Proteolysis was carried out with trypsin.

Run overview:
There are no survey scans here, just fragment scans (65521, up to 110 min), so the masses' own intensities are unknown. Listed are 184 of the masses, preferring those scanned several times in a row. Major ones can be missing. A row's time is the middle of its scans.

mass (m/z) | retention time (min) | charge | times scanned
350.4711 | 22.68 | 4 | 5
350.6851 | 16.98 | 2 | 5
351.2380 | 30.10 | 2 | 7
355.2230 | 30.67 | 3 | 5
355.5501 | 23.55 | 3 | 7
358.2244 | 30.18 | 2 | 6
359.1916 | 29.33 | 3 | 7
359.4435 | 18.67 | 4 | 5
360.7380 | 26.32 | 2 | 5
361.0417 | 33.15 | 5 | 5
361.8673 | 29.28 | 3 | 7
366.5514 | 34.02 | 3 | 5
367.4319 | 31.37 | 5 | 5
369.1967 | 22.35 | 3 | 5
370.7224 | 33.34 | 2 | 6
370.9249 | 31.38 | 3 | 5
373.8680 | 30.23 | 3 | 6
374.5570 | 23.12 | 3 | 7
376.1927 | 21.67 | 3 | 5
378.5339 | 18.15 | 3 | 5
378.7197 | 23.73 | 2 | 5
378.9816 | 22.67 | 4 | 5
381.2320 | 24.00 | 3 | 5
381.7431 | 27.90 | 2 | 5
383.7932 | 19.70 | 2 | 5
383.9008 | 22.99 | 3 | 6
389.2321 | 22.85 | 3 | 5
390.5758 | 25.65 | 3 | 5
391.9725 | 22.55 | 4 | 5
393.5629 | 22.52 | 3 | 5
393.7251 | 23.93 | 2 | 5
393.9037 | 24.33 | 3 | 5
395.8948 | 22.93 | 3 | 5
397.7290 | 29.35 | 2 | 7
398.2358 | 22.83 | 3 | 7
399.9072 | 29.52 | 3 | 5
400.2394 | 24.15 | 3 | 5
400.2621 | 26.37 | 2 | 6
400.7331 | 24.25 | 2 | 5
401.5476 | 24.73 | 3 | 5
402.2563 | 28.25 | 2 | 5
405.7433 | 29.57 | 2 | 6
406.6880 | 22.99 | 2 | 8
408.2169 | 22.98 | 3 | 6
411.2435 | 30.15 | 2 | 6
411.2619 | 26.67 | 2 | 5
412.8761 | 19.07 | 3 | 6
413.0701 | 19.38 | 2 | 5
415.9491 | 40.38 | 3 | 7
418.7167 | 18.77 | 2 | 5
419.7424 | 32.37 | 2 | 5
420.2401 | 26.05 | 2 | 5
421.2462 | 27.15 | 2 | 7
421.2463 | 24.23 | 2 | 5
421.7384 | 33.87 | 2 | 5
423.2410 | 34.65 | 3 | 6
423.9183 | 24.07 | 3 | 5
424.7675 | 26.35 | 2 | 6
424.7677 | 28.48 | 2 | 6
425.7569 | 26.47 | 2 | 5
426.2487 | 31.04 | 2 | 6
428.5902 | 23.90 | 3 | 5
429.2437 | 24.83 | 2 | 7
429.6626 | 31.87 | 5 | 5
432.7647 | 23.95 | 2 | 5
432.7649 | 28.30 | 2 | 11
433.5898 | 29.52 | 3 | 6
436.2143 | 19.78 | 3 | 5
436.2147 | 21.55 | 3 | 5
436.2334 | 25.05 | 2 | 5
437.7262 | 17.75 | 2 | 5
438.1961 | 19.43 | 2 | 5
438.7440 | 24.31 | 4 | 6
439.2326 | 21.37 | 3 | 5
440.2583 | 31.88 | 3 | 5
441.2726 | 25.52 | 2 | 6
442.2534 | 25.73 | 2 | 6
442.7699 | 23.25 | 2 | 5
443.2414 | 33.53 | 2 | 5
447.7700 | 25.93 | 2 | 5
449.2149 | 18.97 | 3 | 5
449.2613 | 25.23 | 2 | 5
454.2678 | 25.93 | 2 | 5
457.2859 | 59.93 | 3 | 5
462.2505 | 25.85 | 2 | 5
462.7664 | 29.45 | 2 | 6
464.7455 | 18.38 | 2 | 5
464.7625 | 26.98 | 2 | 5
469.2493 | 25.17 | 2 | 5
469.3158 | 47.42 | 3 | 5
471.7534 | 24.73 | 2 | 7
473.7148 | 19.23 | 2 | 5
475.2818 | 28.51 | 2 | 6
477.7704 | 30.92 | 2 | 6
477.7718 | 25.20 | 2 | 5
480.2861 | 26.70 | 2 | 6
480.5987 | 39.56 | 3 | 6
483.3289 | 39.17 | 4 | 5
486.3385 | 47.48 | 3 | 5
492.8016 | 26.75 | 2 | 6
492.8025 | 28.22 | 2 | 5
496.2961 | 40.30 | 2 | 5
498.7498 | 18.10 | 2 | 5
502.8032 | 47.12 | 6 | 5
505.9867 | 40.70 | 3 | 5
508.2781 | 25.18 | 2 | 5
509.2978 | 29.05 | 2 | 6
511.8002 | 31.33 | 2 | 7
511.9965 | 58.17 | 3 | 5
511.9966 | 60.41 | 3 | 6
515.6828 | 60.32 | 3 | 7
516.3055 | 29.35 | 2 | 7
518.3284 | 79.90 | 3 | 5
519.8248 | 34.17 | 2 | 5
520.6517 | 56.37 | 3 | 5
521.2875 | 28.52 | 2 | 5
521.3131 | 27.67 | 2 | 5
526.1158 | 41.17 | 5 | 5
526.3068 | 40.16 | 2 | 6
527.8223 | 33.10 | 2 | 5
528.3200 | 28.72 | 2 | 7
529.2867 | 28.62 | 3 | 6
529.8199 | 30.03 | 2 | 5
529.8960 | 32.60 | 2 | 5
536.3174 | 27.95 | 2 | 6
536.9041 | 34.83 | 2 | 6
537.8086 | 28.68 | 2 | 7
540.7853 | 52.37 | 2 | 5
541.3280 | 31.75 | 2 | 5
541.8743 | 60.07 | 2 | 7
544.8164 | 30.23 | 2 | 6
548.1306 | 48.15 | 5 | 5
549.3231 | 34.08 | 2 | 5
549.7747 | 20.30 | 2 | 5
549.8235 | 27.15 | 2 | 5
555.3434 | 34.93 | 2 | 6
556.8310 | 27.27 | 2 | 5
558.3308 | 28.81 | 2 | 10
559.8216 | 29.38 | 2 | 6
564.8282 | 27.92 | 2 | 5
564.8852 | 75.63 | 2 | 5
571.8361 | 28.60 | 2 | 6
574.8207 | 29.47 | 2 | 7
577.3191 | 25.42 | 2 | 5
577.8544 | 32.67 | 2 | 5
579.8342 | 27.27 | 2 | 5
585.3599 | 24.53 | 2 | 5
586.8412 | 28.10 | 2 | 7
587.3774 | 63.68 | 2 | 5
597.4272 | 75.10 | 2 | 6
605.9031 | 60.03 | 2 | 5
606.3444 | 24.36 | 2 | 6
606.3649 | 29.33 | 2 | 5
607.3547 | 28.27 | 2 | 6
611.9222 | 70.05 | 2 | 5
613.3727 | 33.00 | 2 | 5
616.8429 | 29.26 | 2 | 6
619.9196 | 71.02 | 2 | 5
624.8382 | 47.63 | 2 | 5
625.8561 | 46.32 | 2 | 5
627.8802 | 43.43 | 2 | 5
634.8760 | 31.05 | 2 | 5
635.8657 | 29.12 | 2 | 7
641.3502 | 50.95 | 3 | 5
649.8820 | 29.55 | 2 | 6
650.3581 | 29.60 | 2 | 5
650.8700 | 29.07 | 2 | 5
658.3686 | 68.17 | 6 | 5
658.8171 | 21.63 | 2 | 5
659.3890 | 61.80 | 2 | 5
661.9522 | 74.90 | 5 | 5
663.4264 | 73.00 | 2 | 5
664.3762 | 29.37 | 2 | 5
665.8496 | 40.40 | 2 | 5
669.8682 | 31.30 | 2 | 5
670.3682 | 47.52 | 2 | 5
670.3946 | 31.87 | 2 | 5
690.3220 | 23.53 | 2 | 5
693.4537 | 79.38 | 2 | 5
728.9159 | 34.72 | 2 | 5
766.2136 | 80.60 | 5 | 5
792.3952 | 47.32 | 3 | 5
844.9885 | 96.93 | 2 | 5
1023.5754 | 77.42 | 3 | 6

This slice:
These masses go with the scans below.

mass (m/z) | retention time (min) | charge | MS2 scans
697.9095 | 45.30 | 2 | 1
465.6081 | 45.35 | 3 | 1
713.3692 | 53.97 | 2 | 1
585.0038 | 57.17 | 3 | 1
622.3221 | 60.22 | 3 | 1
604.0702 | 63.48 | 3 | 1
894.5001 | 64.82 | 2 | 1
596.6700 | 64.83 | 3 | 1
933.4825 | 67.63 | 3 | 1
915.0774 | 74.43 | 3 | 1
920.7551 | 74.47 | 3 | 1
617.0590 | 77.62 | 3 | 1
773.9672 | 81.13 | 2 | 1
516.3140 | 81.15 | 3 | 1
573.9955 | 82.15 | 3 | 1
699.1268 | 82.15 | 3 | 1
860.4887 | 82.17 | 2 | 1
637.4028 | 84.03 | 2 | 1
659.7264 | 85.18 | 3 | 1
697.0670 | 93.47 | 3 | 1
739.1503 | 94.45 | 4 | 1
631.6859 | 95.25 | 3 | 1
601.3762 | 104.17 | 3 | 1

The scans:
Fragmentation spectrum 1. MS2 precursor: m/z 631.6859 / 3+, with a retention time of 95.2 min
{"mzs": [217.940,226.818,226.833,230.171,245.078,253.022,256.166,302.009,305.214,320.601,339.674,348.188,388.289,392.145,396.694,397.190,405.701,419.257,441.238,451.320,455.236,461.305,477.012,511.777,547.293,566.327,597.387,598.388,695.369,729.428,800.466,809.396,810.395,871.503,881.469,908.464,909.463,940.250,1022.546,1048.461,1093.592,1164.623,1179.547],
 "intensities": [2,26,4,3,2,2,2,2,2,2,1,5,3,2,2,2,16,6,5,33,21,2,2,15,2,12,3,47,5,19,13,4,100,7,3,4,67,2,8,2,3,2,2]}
Peptide: [+304.2071]-NFEDVLAAMFK[+304.2071] (0.99)
Peak assignments:
* 810.395 = b4
* 909.463 = b5
* 598.388 = y2
* 451.320 = y1
* 729.428 = y3
* 800.466 = y4
* 566.327 = b2
* 1022.546 = b6
* 871.503 = y5
* 419.257 = b1
* 695.369 = b3
* 881.469 = a5
* 1093.592 = b7
* 1164.623 = b8
* 245.078 = ED internal
* 256.166 = LAA internal
* 392.145 = FED internal
* 305.214 = whole tag

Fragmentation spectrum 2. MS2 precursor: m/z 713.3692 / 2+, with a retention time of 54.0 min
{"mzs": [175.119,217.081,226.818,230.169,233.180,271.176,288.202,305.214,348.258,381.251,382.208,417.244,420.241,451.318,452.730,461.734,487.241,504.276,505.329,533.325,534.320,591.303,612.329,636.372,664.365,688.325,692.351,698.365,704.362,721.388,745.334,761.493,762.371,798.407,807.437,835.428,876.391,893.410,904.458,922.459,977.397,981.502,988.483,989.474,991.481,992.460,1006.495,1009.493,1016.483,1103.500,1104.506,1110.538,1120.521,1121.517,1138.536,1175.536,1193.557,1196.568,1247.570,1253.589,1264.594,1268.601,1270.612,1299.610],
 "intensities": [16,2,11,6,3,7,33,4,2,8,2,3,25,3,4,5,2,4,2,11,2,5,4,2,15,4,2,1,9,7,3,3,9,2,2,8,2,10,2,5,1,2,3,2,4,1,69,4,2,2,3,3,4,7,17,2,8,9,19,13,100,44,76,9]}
Peptide: [+304.2071]-DLMGNSSELR (0.99)
Peak assignments:
* 1006.495 = y9
* 288.202 = y2
* 420.241 = b1
* 1138.536 = b8
* 175.119 = y1
* 664.365 = b3
* 533.325 = b2
* 893.410 = y8
* 762.371 = y7
* 704.362 = p-H2O^2
* 835.428 = b5
* 1121.517 = b8-NH3
* 721.388 = b4
* 271.176 = y2-NH3
* 922.459 = b6
* 591.303 = y5
* 1120.521 = b8-H2O
* 504.276 = y4
* 688.325 = y6-NH3
* 1009.493 = b7
* 991.481 = b7-H2O
* 305.214 = whole tag
* 1110.538 = a8
* 417.244 = y3
* 988.483 = y9-H2O
* 505.329 = a2
* 636.372 = a3
* 981.502 = a7
* 989.474 = y9-NH3
* 807.437 = a5
* 217.081 = SE internal
* 876.391 = y8-NH3
* 992.460 = b7-NH3

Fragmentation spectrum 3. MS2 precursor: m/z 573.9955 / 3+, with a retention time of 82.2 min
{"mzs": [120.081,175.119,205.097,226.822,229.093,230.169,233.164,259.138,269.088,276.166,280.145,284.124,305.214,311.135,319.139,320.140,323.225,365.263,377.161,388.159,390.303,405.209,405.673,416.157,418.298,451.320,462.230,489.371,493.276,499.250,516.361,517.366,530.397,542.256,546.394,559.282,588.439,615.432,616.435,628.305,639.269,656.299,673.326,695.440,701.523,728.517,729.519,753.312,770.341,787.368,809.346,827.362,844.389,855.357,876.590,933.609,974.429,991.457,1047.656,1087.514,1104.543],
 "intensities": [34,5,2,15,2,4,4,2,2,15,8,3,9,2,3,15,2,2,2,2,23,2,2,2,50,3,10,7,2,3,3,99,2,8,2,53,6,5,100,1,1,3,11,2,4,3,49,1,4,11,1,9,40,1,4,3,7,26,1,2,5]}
Peptide: [+304.2071]-LVVLFGNNPGETR (0.99)
Peak assignments:
* 616.435 = b3
* 517.366 = b2
* 559.282 = y5
* 418.298 = b1
* 729.519 = b4
* 844.389 = y8
* 120.081 = imm. F
* 991.457 = y9
* 390.303 = a1
* 276.166 = y2
* 787.368 = y7
* 673.326 = y6
* 462.230 = y4
* 305.214 = whole tag
* 827.362 = y8-NH3
* 542.256 = y5-NH3
* 280.145 = y5^2
* 974.429 = y9-NH3
* 489.371 = a2
* 588.439 = a3
* 1104.543 = y10
* 175.119 = y1
* 876.590 = b5
* 701.523 = a4
* 770.341 = y7-NH3
* 656.299 = y6-NH3
* 284.124 = PGE internal
* 933.609 = b6
* 319.139 = FGN internal
* 405.209 = y3
* 259.138 = y2-NH3
* 1087.514 = y10-NH3
* 205.097 = FG internal
* 229.093 = NN internal
* 1047.656 = b7

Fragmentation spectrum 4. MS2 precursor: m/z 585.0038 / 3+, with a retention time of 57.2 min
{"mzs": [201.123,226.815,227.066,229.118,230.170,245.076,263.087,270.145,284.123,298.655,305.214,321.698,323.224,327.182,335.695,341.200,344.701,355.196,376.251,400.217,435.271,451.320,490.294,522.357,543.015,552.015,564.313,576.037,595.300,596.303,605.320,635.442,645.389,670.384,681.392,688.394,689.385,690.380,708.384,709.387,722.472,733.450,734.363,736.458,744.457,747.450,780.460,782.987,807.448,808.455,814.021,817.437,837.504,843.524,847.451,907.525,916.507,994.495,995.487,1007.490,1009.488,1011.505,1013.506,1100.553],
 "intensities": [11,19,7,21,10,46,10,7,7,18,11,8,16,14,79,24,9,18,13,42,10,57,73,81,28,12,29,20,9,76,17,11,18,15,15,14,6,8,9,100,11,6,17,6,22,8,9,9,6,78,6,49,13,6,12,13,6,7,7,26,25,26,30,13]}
Peptide: [+304.2071]-ANPTEVDSLAK[+304.2071] (0.99)
Peak assignments:
* 522.357 = y2
* 490.294 = b2
* 451.320 = y1
* 817.437 = b5
* 670.384 = b4-H2O
* 688.394 = b4
* 376.251 = b1
* 837.504 = y5
* 1100.553 = b8-H2O
* 722.472 = y4
* 305.214 = whole tag
* 635.442 = y3
* 916.507 = b6
* 689.385 = y10^2

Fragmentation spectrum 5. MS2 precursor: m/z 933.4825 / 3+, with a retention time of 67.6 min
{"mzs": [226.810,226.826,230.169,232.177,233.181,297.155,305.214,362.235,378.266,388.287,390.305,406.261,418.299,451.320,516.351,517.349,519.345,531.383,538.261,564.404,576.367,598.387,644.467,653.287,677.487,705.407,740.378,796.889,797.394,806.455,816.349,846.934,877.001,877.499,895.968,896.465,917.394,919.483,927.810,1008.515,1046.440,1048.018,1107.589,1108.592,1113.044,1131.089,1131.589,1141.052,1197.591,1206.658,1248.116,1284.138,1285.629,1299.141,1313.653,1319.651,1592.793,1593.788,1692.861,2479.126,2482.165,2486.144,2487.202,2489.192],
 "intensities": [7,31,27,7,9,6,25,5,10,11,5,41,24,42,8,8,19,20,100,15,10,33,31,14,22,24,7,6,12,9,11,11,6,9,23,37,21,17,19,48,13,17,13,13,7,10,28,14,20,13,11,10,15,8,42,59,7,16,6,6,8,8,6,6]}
Peptide: [+304.2071]-TLGETSDVVNK[+304.2071]ETYDFTDR (0.99)
Peak assignments:
* 538.261 = y4
* 1008.515 = b7
* 406.261 = b1
* 896.465 = y12^2 iso1
* 305.214 = whole tag
* 705.407 = b4
* 895.968 = y12^2
* 917.394 = y7
* 927.810 = p-NH3^3
* 519.345 = b2
* 653.287 = y5
* 1046.440 = y8
* 1108.592 = b8 iso1
* 1107.589 = b8
* 1206.658 = b9
* 816.349 = y6
* 1131.089 = b15^2
* 576.367 = b3
* 378.266 = a1
* 806.455 = b5
* 877.499 = b11^2 iso1
* 1592.793 = y10
* 877.001 = b11^2
* 796.889 = y10^2

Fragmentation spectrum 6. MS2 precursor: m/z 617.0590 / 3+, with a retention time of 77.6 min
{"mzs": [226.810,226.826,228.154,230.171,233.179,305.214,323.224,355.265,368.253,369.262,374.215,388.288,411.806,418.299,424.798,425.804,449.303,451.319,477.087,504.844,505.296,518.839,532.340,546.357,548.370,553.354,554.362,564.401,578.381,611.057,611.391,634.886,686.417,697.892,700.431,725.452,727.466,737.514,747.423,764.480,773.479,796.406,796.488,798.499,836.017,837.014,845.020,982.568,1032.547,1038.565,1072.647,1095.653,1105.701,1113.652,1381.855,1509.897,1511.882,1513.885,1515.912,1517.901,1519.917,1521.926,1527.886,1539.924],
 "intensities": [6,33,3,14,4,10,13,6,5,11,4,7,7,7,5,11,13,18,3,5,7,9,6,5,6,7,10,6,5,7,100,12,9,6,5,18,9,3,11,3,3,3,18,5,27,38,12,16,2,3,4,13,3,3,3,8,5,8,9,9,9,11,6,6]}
Peptide: unknown

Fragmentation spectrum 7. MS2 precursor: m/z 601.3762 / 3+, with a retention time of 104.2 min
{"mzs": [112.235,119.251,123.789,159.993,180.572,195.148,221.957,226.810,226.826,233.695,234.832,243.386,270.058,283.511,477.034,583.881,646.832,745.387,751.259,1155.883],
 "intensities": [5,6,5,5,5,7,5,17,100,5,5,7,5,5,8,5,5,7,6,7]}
Peptide: no peptide assigned

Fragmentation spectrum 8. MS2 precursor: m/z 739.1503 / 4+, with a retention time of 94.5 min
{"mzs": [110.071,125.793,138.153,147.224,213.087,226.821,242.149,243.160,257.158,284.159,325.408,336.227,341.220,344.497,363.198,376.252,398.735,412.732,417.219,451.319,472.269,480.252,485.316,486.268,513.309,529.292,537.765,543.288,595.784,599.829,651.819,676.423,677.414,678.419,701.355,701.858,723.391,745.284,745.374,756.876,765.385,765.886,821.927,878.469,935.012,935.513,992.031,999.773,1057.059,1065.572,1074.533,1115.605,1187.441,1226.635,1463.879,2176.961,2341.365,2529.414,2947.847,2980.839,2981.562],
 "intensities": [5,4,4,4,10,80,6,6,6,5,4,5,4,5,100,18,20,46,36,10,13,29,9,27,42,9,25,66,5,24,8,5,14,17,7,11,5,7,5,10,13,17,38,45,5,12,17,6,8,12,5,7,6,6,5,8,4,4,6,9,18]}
Peptide: [+304.2071]-AHPDVFNILLQVLDDGRLTDGQGR (0.99)
Peak assignments:
* 363.198 = b4^2
* 543.288 = b7^2
* 412.732 = b5^2
* 878.469 = y16^2
* 513.309 = b2
* 821.927 = y15^2
* 417.219 = y4
* 480.252 = y9^2
* 486.268 = b6^2
* 537.765 = y10^2
* 599.829 = b8^2
* 376.252 = b1
* 992.031 = y18^2
* 765.886 = y14^2 iso1
* 765.385 = y14^2
* 1065.572 = y19^2
* 701.858 = y13^2 iso1
* 756.876 = y14-NH3^2
* 213.087 = PD internal
* 485.316 = a2
* 1057.059 = y19-NH3^2
* 651.819 = y12^2
* 701.355 = y13^2
* 257.158 = b2^2
* 242.149 = LQ internal
* 935.012 = y17^2
* 110.071 = imm. H
* 1074.533 = y10
* 341.220 = NIL internal

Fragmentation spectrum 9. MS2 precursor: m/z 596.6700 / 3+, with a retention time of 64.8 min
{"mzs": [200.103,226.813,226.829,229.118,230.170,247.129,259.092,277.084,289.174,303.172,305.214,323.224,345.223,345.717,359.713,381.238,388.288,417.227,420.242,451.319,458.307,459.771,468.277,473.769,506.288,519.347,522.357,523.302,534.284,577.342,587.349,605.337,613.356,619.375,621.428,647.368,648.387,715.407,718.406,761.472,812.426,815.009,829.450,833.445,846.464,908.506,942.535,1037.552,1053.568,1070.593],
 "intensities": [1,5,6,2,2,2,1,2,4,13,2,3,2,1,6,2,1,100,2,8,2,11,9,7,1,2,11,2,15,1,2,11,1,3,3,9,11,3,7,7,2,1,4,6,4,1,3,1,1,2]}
Peptide: [+304.2071]-DNIAQLNQEIAVR (0.99)
Peak assignments:
* 534.284 = b2
* 647.368 = b3
* 718.406 = b4
* 829.450 = y7
* 846.464 = b5
* 619.375 = a3
* 942.535 = y8
* 715.407 = y6
* 420.242 = b1
* 587.349 = y5
* 458.307 = y4
* 345.223 = y3
* 305.214 = whole tag
* 1070.593 = y9
* 812.426 = y7-NH3
* 506.288 = a2
* 1053.568 = y9-NH3
Apparently also in the isolation window: [+304.2071]-TLELM[+15.9949]EEVAK[+304.2071] (3+), giving y1 451.319, b2 519.347, y2 522.357, y3 621.428, b3 648.387, b4 761.472, b5 908.506, b6 1037.552

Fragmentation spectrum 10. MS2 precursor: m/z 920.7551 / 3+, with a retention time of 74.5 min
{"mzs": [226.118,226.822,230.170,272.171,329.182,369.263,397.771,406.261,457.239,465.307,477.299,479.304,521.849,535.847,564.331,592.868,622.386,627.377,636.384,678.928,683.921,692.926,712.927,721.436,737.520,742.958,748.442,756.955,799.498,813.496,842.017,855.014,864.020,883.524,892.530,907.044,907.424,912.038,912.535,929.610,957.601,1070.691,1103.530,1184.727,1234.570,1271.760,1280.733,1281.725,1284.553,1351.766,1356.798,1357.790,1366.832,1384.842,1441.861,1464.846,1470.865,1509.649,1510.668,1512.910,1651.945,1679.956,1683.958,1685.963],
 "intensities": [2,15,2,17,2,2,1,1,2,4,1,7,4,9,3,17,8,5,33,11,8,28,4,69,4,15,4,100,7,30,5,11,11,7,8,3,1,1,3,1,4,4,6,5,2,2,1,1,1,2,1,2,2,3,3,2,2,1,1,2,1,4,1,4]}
Peptide: [+304.2071]-TASFNYDM[+15.9949]PQFDDGNYVSDPR via the M+1 peak (0.45)
Peak assignments:
* 272.171 = y2
* 1103.530 = b7
* 564.331 = b3
* 406.261 = b1
* 477.299 = b2
* 1284.553 = y11
* 907.424 = y8
* 1509.649 = y13

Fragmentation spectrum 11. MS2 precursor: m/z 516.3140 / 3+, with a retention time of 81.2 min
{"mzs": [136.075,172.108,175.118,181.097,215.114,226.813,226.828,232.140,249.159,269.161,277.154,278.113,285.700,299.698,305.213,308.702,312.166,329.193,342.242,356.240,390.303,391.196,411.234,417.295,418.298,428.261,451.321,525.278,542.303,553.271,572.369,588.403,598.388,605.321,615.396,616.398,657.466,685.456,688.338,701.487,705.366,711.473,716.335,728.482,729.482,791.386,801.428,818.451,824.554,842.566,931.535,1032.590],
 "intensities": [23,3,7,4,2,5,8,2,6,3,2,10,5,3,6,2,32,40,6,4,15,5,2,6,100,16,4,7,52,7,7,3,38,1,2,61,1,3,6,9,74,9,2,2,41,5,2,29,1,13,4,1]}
Peptide: [+304.2071]-IPTILYNVPGR (0.95)
Peak assignments:
* 418.298 = b1
* 705.366 = y6
* 616.398 = b3
* 542.303 = y5
* 729.482 = b4
* 329.193 = y3
* 598.388 = b3-H2O
* 312.166 = y3-NH3
* 818.451 = y7
* 136.075 = imm. Y
* 428.261 = y4
* 390.303 = a1
* 842.566 = b5
* 278.113 = YN internal
* 701.487 = a4
* 711.473 = b4-H2O
* 525.278 = y5-NH3
* 175.118 = y1
* 249.159 = LY-CO internal
* 688.338 = y6-NH3
* 305.213 = whole tag
* 391.196 = LYN internal
* 931.535 = y8
* 588.403 = a3
* 411.234 = y4-NH3
* 277.154 = LY internal
* 215.114 = y2-NH3
* 801.428 = y7-NH3
* 232.140 = y2
* 824.554 = b5-H2O
* 1032.590 = y9

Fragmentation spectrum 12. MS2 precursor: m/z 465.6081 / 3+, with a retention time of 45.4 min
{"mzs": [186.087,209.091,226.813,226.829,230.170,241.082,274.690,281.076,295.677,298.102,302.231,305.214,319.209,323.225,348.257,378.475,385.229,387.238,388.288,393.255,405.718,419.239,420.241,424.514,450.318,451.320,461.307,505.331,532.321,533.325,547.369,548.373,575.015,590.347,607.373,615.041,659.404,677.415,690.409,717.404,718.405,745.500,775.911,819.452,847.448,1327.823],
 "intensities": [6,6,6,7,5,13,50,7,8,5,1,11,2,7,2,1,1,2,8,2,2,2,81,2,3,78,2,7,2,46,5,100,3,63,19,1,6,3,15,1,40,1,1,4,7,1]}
Peptide: [+304.2071]-DLGQEPK[+304.2071] (0.99)
Peak assignments:
* 548.373 = y2
* 420.241 = b1
* 451.320 = y1
* 590.347 = b3
* 274.690 = y2^2
* 533.325 = b2
* 718.405 = b4
* 690.409 = a4
* 305.214 = whole tag
* 847.448 = b5
* 505.331 = a2
* 186.087 = GQ internal
* 659.404 = y3-H2O
* 819.452 = a5
* 677.415 = y3

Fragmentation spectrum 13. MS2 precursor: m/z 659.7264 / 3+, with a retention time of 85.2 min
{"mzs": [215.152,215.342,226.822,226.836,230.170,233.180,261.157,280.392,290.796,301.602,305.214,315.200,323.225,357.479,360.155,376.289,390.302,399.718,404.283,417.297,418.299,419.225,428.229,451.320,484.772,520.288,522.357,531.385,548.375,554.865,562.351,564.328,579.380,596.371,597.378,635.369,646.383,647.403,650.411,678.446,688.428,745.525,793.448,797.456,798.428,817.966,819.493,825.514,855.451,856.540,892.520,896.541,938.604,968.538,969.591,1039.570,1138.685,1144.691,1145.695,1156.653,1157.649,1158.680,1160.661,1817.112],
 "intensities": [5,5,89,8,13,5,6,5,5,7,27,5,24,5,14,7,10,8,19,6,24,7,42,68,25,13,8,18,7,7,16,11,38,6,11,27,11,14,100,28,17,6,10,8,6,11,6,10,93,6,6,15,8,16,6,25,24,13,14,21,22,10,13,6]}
Peptide: [+304.2071]-TGTAYGLALFVQK[+304.2071] (0.99)
Peak assignments:
* 855.451 = b6
* 451.320 = y1
* 579.380 = y2
* 678.446 = y3
* 635.369 = b4
* 305.214 = whole tag
* 1039.570 = b8
* 968.538 = b7
* 562.351 = y2-NH3
* 564.328 = b3
* 825.514 = y4
* 938.604 = y5
* 798.428 = b5

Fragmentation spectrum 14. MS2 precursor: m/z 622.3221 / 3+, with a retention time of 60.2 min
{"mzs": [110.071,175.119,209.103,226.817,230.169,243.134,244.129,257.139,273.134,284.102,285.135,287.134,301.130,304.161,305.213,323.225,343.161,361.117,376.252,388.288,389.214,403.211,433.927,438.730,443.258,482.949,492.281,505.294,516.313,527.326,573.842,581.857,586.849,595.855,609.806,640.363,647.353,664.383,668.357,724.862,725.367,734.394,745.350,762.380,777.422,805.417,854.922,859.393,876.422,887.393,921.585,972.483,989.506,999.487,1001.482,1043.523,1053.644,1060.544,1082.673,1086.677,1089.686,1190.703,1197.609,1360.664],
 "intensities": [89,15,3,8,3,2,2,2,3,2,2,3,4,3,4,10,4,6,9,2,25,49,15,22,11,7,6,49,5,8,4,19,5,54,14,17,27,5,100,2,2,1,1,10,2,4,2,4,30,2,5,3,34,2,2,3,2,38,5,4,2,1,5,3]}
Peptide: [+304.2071]-AEYHALNDMVIER (0.99)
Peak assignments:
* 668.357 = b3
* 110.071 = imm. H
* 505.294 = b2
* 403.211 = b4^2
* 1060.544 = y9
* 989.506 = y8
* 876.422 = y7
* 647.353 = y5
* 438.730 = b5^2
* 640.363 = a3
* 175.119 = y1
* 609.806 = b8^2
* 762.380 = y6
* 376.252 = b1
* 361.117 = NDM internal
* 516.313 = y4
* 1197.609 = y10
* 859.393 = y7-NH3
* 805.417 = b4
* 305.213 = whole tag
* 301.130 = YH internal
* 343.161 = LND internal
* 287.134 = y2-NH3
* 304.161 = y2
* 209.103 = HA internal
* 972.483 = y8-NH3
* 1043.523 = y9-NH3
* 273.134 = YH-CO internal
* 1360.664 = y11
* 243.134 = IE internal
* 777.422 = a4
* 725.367 = b10^2 iso1
* 724.862 = b10^2
* 745.350 = y12^2

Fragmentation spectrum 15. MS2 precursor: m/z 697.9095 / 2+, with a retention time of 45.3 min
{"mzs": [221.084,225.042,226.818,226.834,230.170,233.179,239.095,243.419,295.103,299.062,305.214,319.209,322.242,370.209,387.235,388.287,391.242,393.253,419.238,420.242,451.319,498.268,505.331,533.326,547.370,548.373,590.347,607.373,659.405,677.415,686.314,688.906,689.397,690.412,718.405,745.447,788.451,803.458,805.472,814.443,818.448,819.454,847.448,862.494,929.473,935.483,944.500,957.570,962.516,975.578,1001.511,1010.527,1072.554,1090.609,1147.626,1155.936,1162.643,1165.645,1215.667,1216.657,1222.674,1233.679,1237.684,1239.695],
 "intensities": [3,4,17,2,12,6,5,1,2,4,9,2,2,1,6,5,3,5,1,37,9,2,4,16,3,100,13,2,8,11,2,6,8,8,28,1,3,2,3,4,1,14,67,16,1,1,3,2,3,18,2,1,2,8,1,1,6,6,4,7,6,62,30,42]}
The same neutral mass as scan 12, in a different charge state and at about the same time. The peaks in common include that scan's b1, b2, b3, b4, b5, y1, y2 and y3.
Peptide: [+304.2071]-DLGQEPK[+304.2071] (0.99)
Peak assignments:
* 548.373 = y2
* 847.448 = b5
* 420.242 = b1
* 718.405 = b4
* 975.578 = y6
* 533.326 = b2
* 862.494 = y5
* 819.454 = a5
* 590.347 = b3
* 677.415 = y3
* 305.214 = whole tag
* 451.319 = y1
* 659.405 = y3-H2O
* 690.412 = a4
* 689.397 = p-NH3^2
* 688.906 = p-H2O^2
* 505.331 = a2
* 805.472 = y4
* 944.500 = b6
* 788.451 = y4-NH3
* 957.570 = y6-H2O

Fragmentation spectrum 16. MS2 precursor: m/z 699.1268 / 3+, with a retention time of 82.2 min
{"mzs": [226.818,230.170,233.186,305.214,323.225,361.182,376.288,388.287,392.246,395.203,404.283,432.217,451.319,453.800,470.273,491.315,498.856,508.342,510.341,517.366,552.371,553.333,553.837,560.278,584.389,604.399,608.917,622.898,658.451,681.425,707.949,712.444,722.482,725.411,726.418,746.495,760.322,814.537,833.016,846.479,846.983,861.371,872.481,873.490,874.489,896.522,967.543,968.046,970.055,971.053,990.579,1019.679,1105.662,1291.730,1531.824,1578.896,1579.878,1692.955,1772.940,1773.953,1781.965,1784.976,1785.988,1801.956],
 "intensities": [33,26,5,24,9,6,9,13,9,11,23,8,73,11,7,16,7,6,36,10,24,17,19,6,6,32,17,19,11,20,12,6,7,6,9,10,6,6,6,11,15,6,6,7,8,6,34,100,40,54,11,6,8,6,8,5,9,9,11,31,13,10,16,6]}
Peptide: [+304.2071]-SVLPIVADIK[+304.2071]K[+304.2071] (0.75)
Peak assignments:
* 451.319 = y1
* 604.399 = b3
* 305.214 = whole tag
* 491.315 = b2
* 746.495 = y8^2
* 392.246 = b1
* 498.856 = y3^2
* 814.537 = b5
Apparently also in the isolation window: [+304.2071]-VLSSIADK[+304.2071]LQAGER (3+), giving y3 361.182, y4 432.217, b2 517.366, y5 560.278, b7 990.579, y7 1105.662, y9 1291.730

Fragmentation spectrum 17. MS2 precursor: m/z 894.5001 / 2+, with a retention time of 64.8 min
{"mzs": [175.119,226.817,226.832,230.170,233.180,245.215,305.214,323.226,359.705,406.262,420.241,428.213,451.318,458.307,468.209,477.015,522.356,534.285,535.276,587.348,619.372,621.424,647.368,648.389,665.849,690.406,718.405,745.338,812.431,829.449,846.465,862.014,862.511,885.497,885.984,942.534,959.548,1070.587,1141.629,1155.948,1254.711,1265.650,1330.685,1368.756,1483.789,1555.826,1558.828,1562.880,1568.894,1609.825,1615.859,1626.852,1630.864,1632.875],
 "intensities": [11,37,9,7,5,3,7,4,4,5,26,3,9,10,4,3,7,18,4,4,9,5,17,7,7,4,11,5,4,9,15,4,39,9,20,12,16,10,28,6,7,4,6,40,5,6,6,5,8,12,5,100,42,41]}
The same neutral mass as scan 9, in a different charge state and at about the same time. Shared peaks include that scan's b3, b4, b5, y4, y5, y7, y8 and y9.
Peptide: [+304.2071]-DNIAQLNQEIAVR (0.99)
Peak assignments:
* 1368.756 = y12
* 1141.629 = y10
* 420.241 = b1
* 885.984 = p-NH3^2
* 534.285 = b2
* 647.368 = b3
* 959.548 = b6
* 846.465 = b5
* 942.534 = y8
* 175.119 = y1
* 718.405 = b4
* 1070.587 = y9
* 458.307 = y4
* 619.372 = a3
* 829.449 = y7
* 885.497 = p-H2O^2
* 305.214 = whole tag
* 1254.711 = y11
* 1330.685 = b9
* 812.431 = y7-NH3
* 690.406 = a4
* 587.348 = y5

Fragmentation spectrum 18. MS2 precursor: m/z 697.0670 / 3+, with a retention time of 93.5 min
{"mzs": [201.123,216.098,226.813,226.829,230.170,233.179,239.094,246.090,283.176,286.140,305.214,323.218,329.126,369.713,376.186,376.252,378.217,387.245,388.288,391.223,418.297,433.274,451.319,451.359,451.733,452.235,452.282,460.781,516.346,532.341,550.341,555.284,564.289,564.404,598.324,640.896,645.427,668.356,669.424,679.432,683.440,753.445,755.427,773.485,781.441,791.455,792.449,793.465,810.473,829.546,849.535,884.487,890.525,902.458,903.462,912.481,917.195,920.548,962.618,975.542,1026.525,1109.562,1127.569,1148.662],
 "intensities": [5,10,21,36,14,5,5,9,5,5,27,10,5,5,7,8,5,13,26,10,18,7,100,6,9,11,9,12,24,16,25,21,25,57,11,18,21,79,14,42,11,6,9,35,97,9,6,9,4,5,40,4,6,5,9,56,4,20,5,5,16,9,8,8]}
Peptide: [+304.2071]-FTDIMNTLGLDLK[+304.2071] (0.99)
Peak assignments:
* 451.319 = y1
* 781.441 = b4
* 668.356 = b3
* 564.404 = y2
* 912.481 = b5
* 679.432 = y3
* 849.535 = y5
* 305.214 = whole tag
* 532.341 = y7^2
* 1026.525 = b6
* 216.098 = NT internal
* 452.282 = b1
* 1109.562 = b7-H2O
* 246.090 = MN internal
* 1127.569 = b7
* 753.445 = a4
* 962.618 = y6
* 286.140 = GLD internal
* 884.487 = a5

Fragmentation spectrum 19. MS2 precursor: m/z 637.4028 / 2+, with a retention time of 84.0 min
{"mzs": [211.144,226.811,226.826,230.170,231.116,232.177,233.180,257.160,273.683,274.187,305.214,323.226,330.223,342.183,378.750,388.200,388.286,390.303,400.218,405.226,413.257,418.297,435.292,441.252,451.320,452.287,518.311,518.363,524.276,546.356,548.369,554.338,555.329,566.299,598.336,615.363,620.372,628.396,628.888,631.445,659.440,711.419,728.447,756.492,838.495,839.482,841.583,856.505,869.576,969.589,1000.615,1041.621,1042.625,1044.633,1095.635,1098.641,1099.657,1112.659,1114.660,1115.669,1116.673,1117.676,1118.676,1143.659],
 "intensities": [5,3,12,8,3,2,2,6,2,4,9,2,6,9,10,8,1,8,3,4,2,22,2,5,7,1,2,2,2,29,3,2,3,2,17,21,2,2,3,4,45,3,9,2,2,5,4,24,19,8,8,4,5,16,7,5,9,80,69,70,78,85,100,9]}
Peptide: [+304.2071]-LQLPLMVR (0.99)
Peak assignments:
* 659.440 = b3
* 546.356 = b2
* 856.505 = y7
* 418.297 = b1
* 615.363 = y5
* 869.576 = b5
* 598.336 = y5-NH3
* 728.447 = y6
* 305.214 = whole tag
* 342.183 = PLM internal
* 1000.615 = b6
* 390.303 = a1
* 388.200 = y3-NH3
* 257.160 = y2-NH3
* 441.252 = PLMV internal
* 839.482 = y7-NH3
* 841.583 = a5
* 405.226 = y3
* 631.445 = a3
* 274.187 = y2
* 711.419 = y6-NH3
* 628.888 = p-NH3^2
* 518.311 = y4
* 756.492 = b4
* 518.363 = a2
* 628.396 = p-H2O^2
* 452.287 = QLPL internal

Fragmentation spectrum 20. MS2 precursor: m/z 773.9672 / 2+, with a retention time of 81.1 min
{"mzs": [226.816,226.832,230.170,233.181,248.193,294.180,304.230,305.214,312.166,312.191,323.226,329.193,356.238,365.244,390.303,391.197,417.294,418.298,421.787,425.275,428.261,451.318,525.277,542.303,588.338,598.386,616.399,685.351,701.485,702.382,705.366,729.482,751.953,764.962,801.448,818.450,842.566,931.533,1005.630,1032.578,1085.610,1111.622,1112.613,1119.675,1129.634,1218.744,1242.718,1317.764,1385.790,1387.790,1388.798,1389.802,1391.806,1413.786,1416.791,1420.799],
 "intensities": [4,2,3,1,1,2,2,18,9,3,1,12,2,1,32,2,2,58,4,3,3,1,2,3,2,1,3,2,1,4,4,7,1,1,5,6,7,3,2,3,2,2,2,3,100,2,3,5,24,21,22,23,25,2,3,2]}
The same neutral mass as scan 11, in a different charge state and at about the same time. Shared peaks include that scan's b5, y3, y4, y5, y6, y7, y8 and y9.
Peptide: [+304.2071]-IPTILYNVPGR (0.95)
Peak assignments:
* 1129.634 = y10
* 418.298 = b1
* 390.303 = a1
* 305.214 = whole tag
* 329.193 = y3
* 312.166 = y3-NH3
* 729.482 = b4
* 842.566 = b5
* 818.450 = y7
* 705.366 = y6
* 702.382 = PTILYN internal
* 1119.675 = b7
* 931.533 = y8
* 616.399 = b3
* 428.261 = y4
* 542.303 = y5
* 425.275 = PTIL internal
* 1032.578 = y9
* 312.191 = PTI internal
* 1112.613 = y10-NH3
* 1111.622 = y10-H2O
* 391.197 = LYN internal
* 1218.744 = b8
* 588.338 = PTILY internal
* 294.180 = PTI-H2O internal
* 525.277 = y5-NH3
* 1005.630 = b6
* 764.962 = p-H2O^2
* 701.485 = a4
* 598.386 = b3-H2O

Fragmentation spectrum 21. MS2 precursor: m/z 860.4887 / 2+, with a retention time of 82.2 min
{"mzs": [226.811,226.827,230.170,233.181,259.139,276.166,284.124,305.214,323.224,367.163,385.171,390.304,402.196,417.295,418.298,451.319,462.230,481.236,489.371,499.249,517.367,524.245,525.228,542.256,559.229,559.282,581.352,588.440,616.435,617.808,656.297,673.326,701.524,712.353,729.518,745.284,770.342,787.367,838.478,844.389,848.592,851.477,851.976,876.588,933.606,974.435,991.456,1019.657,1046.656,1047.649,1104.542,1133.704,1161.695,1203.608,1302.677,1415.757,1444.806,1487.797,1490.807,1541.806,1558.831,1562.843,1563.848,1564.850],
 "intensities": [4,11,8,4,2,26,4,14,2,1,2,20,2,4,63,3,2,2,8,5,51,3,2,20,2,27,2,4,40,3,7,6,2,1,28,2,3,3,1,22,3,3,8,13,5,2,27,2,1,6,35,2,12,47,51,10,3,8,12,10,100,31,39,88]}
Same neutral mass as scan 3, in a different charge state and at about the same time. The peaks in common include scan 3's y2, y4, y5, y6, y7, y8, y9 and y10.
Peptide: [+304.2071]-LVVLFGNNPGETR (0.99)
Peak assignments:
* 418.298 = b1
* 517.367 = b2
* 1302.677 = y12
* 1203.608 = y11
* 616.435 = b3
* 1104.542 = y10
* 729.518 = b4
* 991.456 = y9
* 559.282 = y5
* 276.166 = y2
* 844.389 = y8
* 390.304 = a1
* 542.256 = y5-NH3
* 305.214 = whole tag
* 876.588 = b5
* 1161.695 = b8
* 851.976 = p-NH3^2
* 489.371 = a2
* 656.297 = y6-NH3
* 1047.649 = b7
* 673.326 = y6
* 933.606 = b6
* 284.124 = PGE internal
* 588.440 = a3
* 1444.806 = b11
* 787.367 = y7
* 770.342 = y7-NH3
* 851.477 = p-H2O^2
* 848.592 = a5
* 974.435 = y9-NH3
* 385.171 = PGET internal
* 701.524 = a4
* 1133.704 = a8
* 259.139 = y2-NH3
* 462.230 = y4
* 1019.657 = a7

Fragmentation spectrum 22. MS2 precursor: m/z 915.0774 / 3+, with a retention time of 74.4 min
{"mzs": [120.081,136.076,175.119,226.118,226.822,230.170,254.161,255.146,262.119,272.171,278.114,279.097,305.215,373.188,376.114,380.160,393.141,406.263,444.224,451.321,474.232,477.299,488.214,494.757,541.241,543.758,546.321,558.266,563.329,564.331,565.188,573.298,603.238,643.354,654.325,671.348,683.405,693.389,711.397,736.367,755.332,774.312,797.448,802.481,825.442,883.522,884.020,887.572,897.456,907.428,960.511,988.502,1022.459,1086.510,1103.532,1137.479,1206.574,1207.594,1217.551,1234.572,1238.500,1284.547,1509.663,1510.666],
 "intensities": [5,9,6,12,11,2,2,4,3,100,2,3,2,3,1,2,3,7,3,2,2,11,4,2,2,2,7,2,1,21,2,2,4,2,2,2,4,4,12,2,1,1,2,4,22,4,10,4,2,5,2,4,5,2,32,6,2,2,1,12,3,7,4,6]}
Peptide: [+304.2071]-TASFNYDMPQFDDGNYVSDPR (0.99)
Peak assignments:
* 272.171 = y2
* 1103.532 = b7
* 825.442 = b5
* 564.331 = b3
* 226.118 = PQ internal
* 711.397 = b4
* 1234.572 = b8
* 477.299 = b2
* 136.076 = imm. Y
* 406.263 = b1
* 546.321 = b3-H2O
* 1284.547 = y11
* 1137.479 = y10
* 175.119 = y1
* 1510.666 = y13 iso1
* 907.428 = y8
* 1022.459 = y9
* 120.081 = imm. F
* 603.238 = PQFDD internal
* 988.502 = b6
* 1509.663 = y13
* 488.214 = PQFD internal
* 255.146 = y2-NH3
* 693.389 = b4-H2O
* 683.405 = a4
* 373.188 = PQF internal
* 279.097 = YD internal
* 393.141 = NYD internal
* 262.119 = FN internal
* 1086.510 = b7-NH3
* 278.114 = NY internal
* 1206.574 = a8
* 736.367 = y6
* 573.298 = y5
* 254.161 = y2-H2O
* 474.232 = y4
* 797.448 = a5
* 305.215 = whole tag
* 960.511 = a6
* 1217.551 = b8-NH3
* 755.332 = y13^2

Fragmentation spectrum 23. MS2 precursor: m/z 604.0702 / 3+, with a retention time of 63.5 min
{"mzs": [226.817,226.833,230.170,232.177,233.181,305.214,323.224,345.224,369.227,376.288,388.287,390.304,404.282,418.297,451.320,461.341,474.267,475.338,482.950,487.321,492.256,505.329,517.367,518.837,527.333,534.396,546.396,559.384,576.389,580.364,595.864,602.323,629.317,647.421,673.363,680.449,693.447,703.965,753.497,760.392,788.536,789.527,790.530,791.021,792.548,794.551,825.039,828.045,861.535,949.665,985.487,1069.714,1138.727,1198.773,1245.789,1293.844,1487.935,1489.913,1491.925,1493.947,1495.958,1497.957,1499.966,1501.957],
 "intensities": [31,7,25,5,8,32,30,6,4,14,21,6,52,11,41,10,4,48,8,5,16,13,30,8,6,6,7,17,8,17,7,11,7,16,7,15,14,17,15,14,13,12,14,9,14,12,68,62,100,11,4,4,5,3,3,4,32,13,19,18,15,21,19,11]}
Peptide: [+304.2071]-VLK[+304.2071]PALEK[+304.2071] (0.99)
Peak assignments:
* 861.535 = y5
* 404.282 = b1
* 475.338 = b3^2
* 451.320 = y1
* 305.214 = whole tag
* 517.367 = b2
* 559.384 = b5^2
* 703.965 = y7^2
* 580.364 = y2
* 647.421 = y6^2
* 680.449 = b7^2
* 376.288 = a1
* 693.447 = y3
* 949.665 = b3
* 1293.844 = y6

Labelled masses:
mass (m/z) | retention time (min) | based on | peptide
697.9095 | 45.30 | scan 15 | [+304.2071]-DLGQEPK[+304.2071]
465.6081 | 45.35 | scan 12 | [+304.2071]-DLGQEPK[+304.2071]
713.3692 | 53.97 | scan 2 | [+304.2071]-DLMGNSSELR
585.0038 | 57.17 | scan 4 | [+304.2071]-ANPTEVDSLAK[+304.2071]
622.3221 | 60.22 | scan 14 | [+304.2071]-AEYHALNDMVIER
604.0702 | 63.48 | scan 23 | [+304.2071]-VLK[+304.2071]PALEK[+304.2071]
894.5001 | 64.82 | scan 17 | [+304.2071]-DNIAQLNQEIAVR
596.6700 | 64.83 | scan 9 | [+304.2071]-DNIAQLNQEIAVR
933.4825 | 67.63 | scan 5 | [+304.2071]-TLGETSDVVNK[+304.2071]ETYDFTDR
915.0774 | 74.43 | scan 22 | [+304.2071]-TASFNYDMPQFDDGNYVSDPR
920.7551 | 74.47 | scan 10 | [+304.2071]-TASFNYDM[+15.9949]PQFDDGNYVSDPR via the M+1 peak (only a guess)
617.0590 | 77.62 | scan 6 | unknown
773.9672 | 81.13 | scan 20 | [+304.2071]-IPTILYNVPGR
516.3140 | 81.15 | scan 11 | [+304.2071]-IPTILYNVPGR
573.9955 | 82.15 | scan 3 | [+304.2071]-LVVLFGNNPGETR
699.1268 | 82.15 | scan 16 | [+304.2071]-SVLPIVADIK[+304.2071]K[+304.2071] (uncertain)
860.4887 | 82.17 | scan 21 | [+304.2071]-LVVLFGNNPGETR
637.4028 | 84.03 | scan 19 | [+304.2071]-LQLPLMVR
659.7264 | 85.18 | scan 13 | [+304.2071]-TGTAYGLALFVQK[+304.2071]
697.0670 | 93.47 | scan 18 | [+304.2071]-FTDIMNTLGLDLK[+304.2071]
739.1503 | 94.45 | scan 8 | [+304.2071]-AHPDVFNILLQVLDDGRLTDGQGR
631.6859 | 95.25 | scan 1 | [+304.2071]-NFEDVLAAMFK[+304.2071]
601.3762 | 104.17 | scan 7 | unknown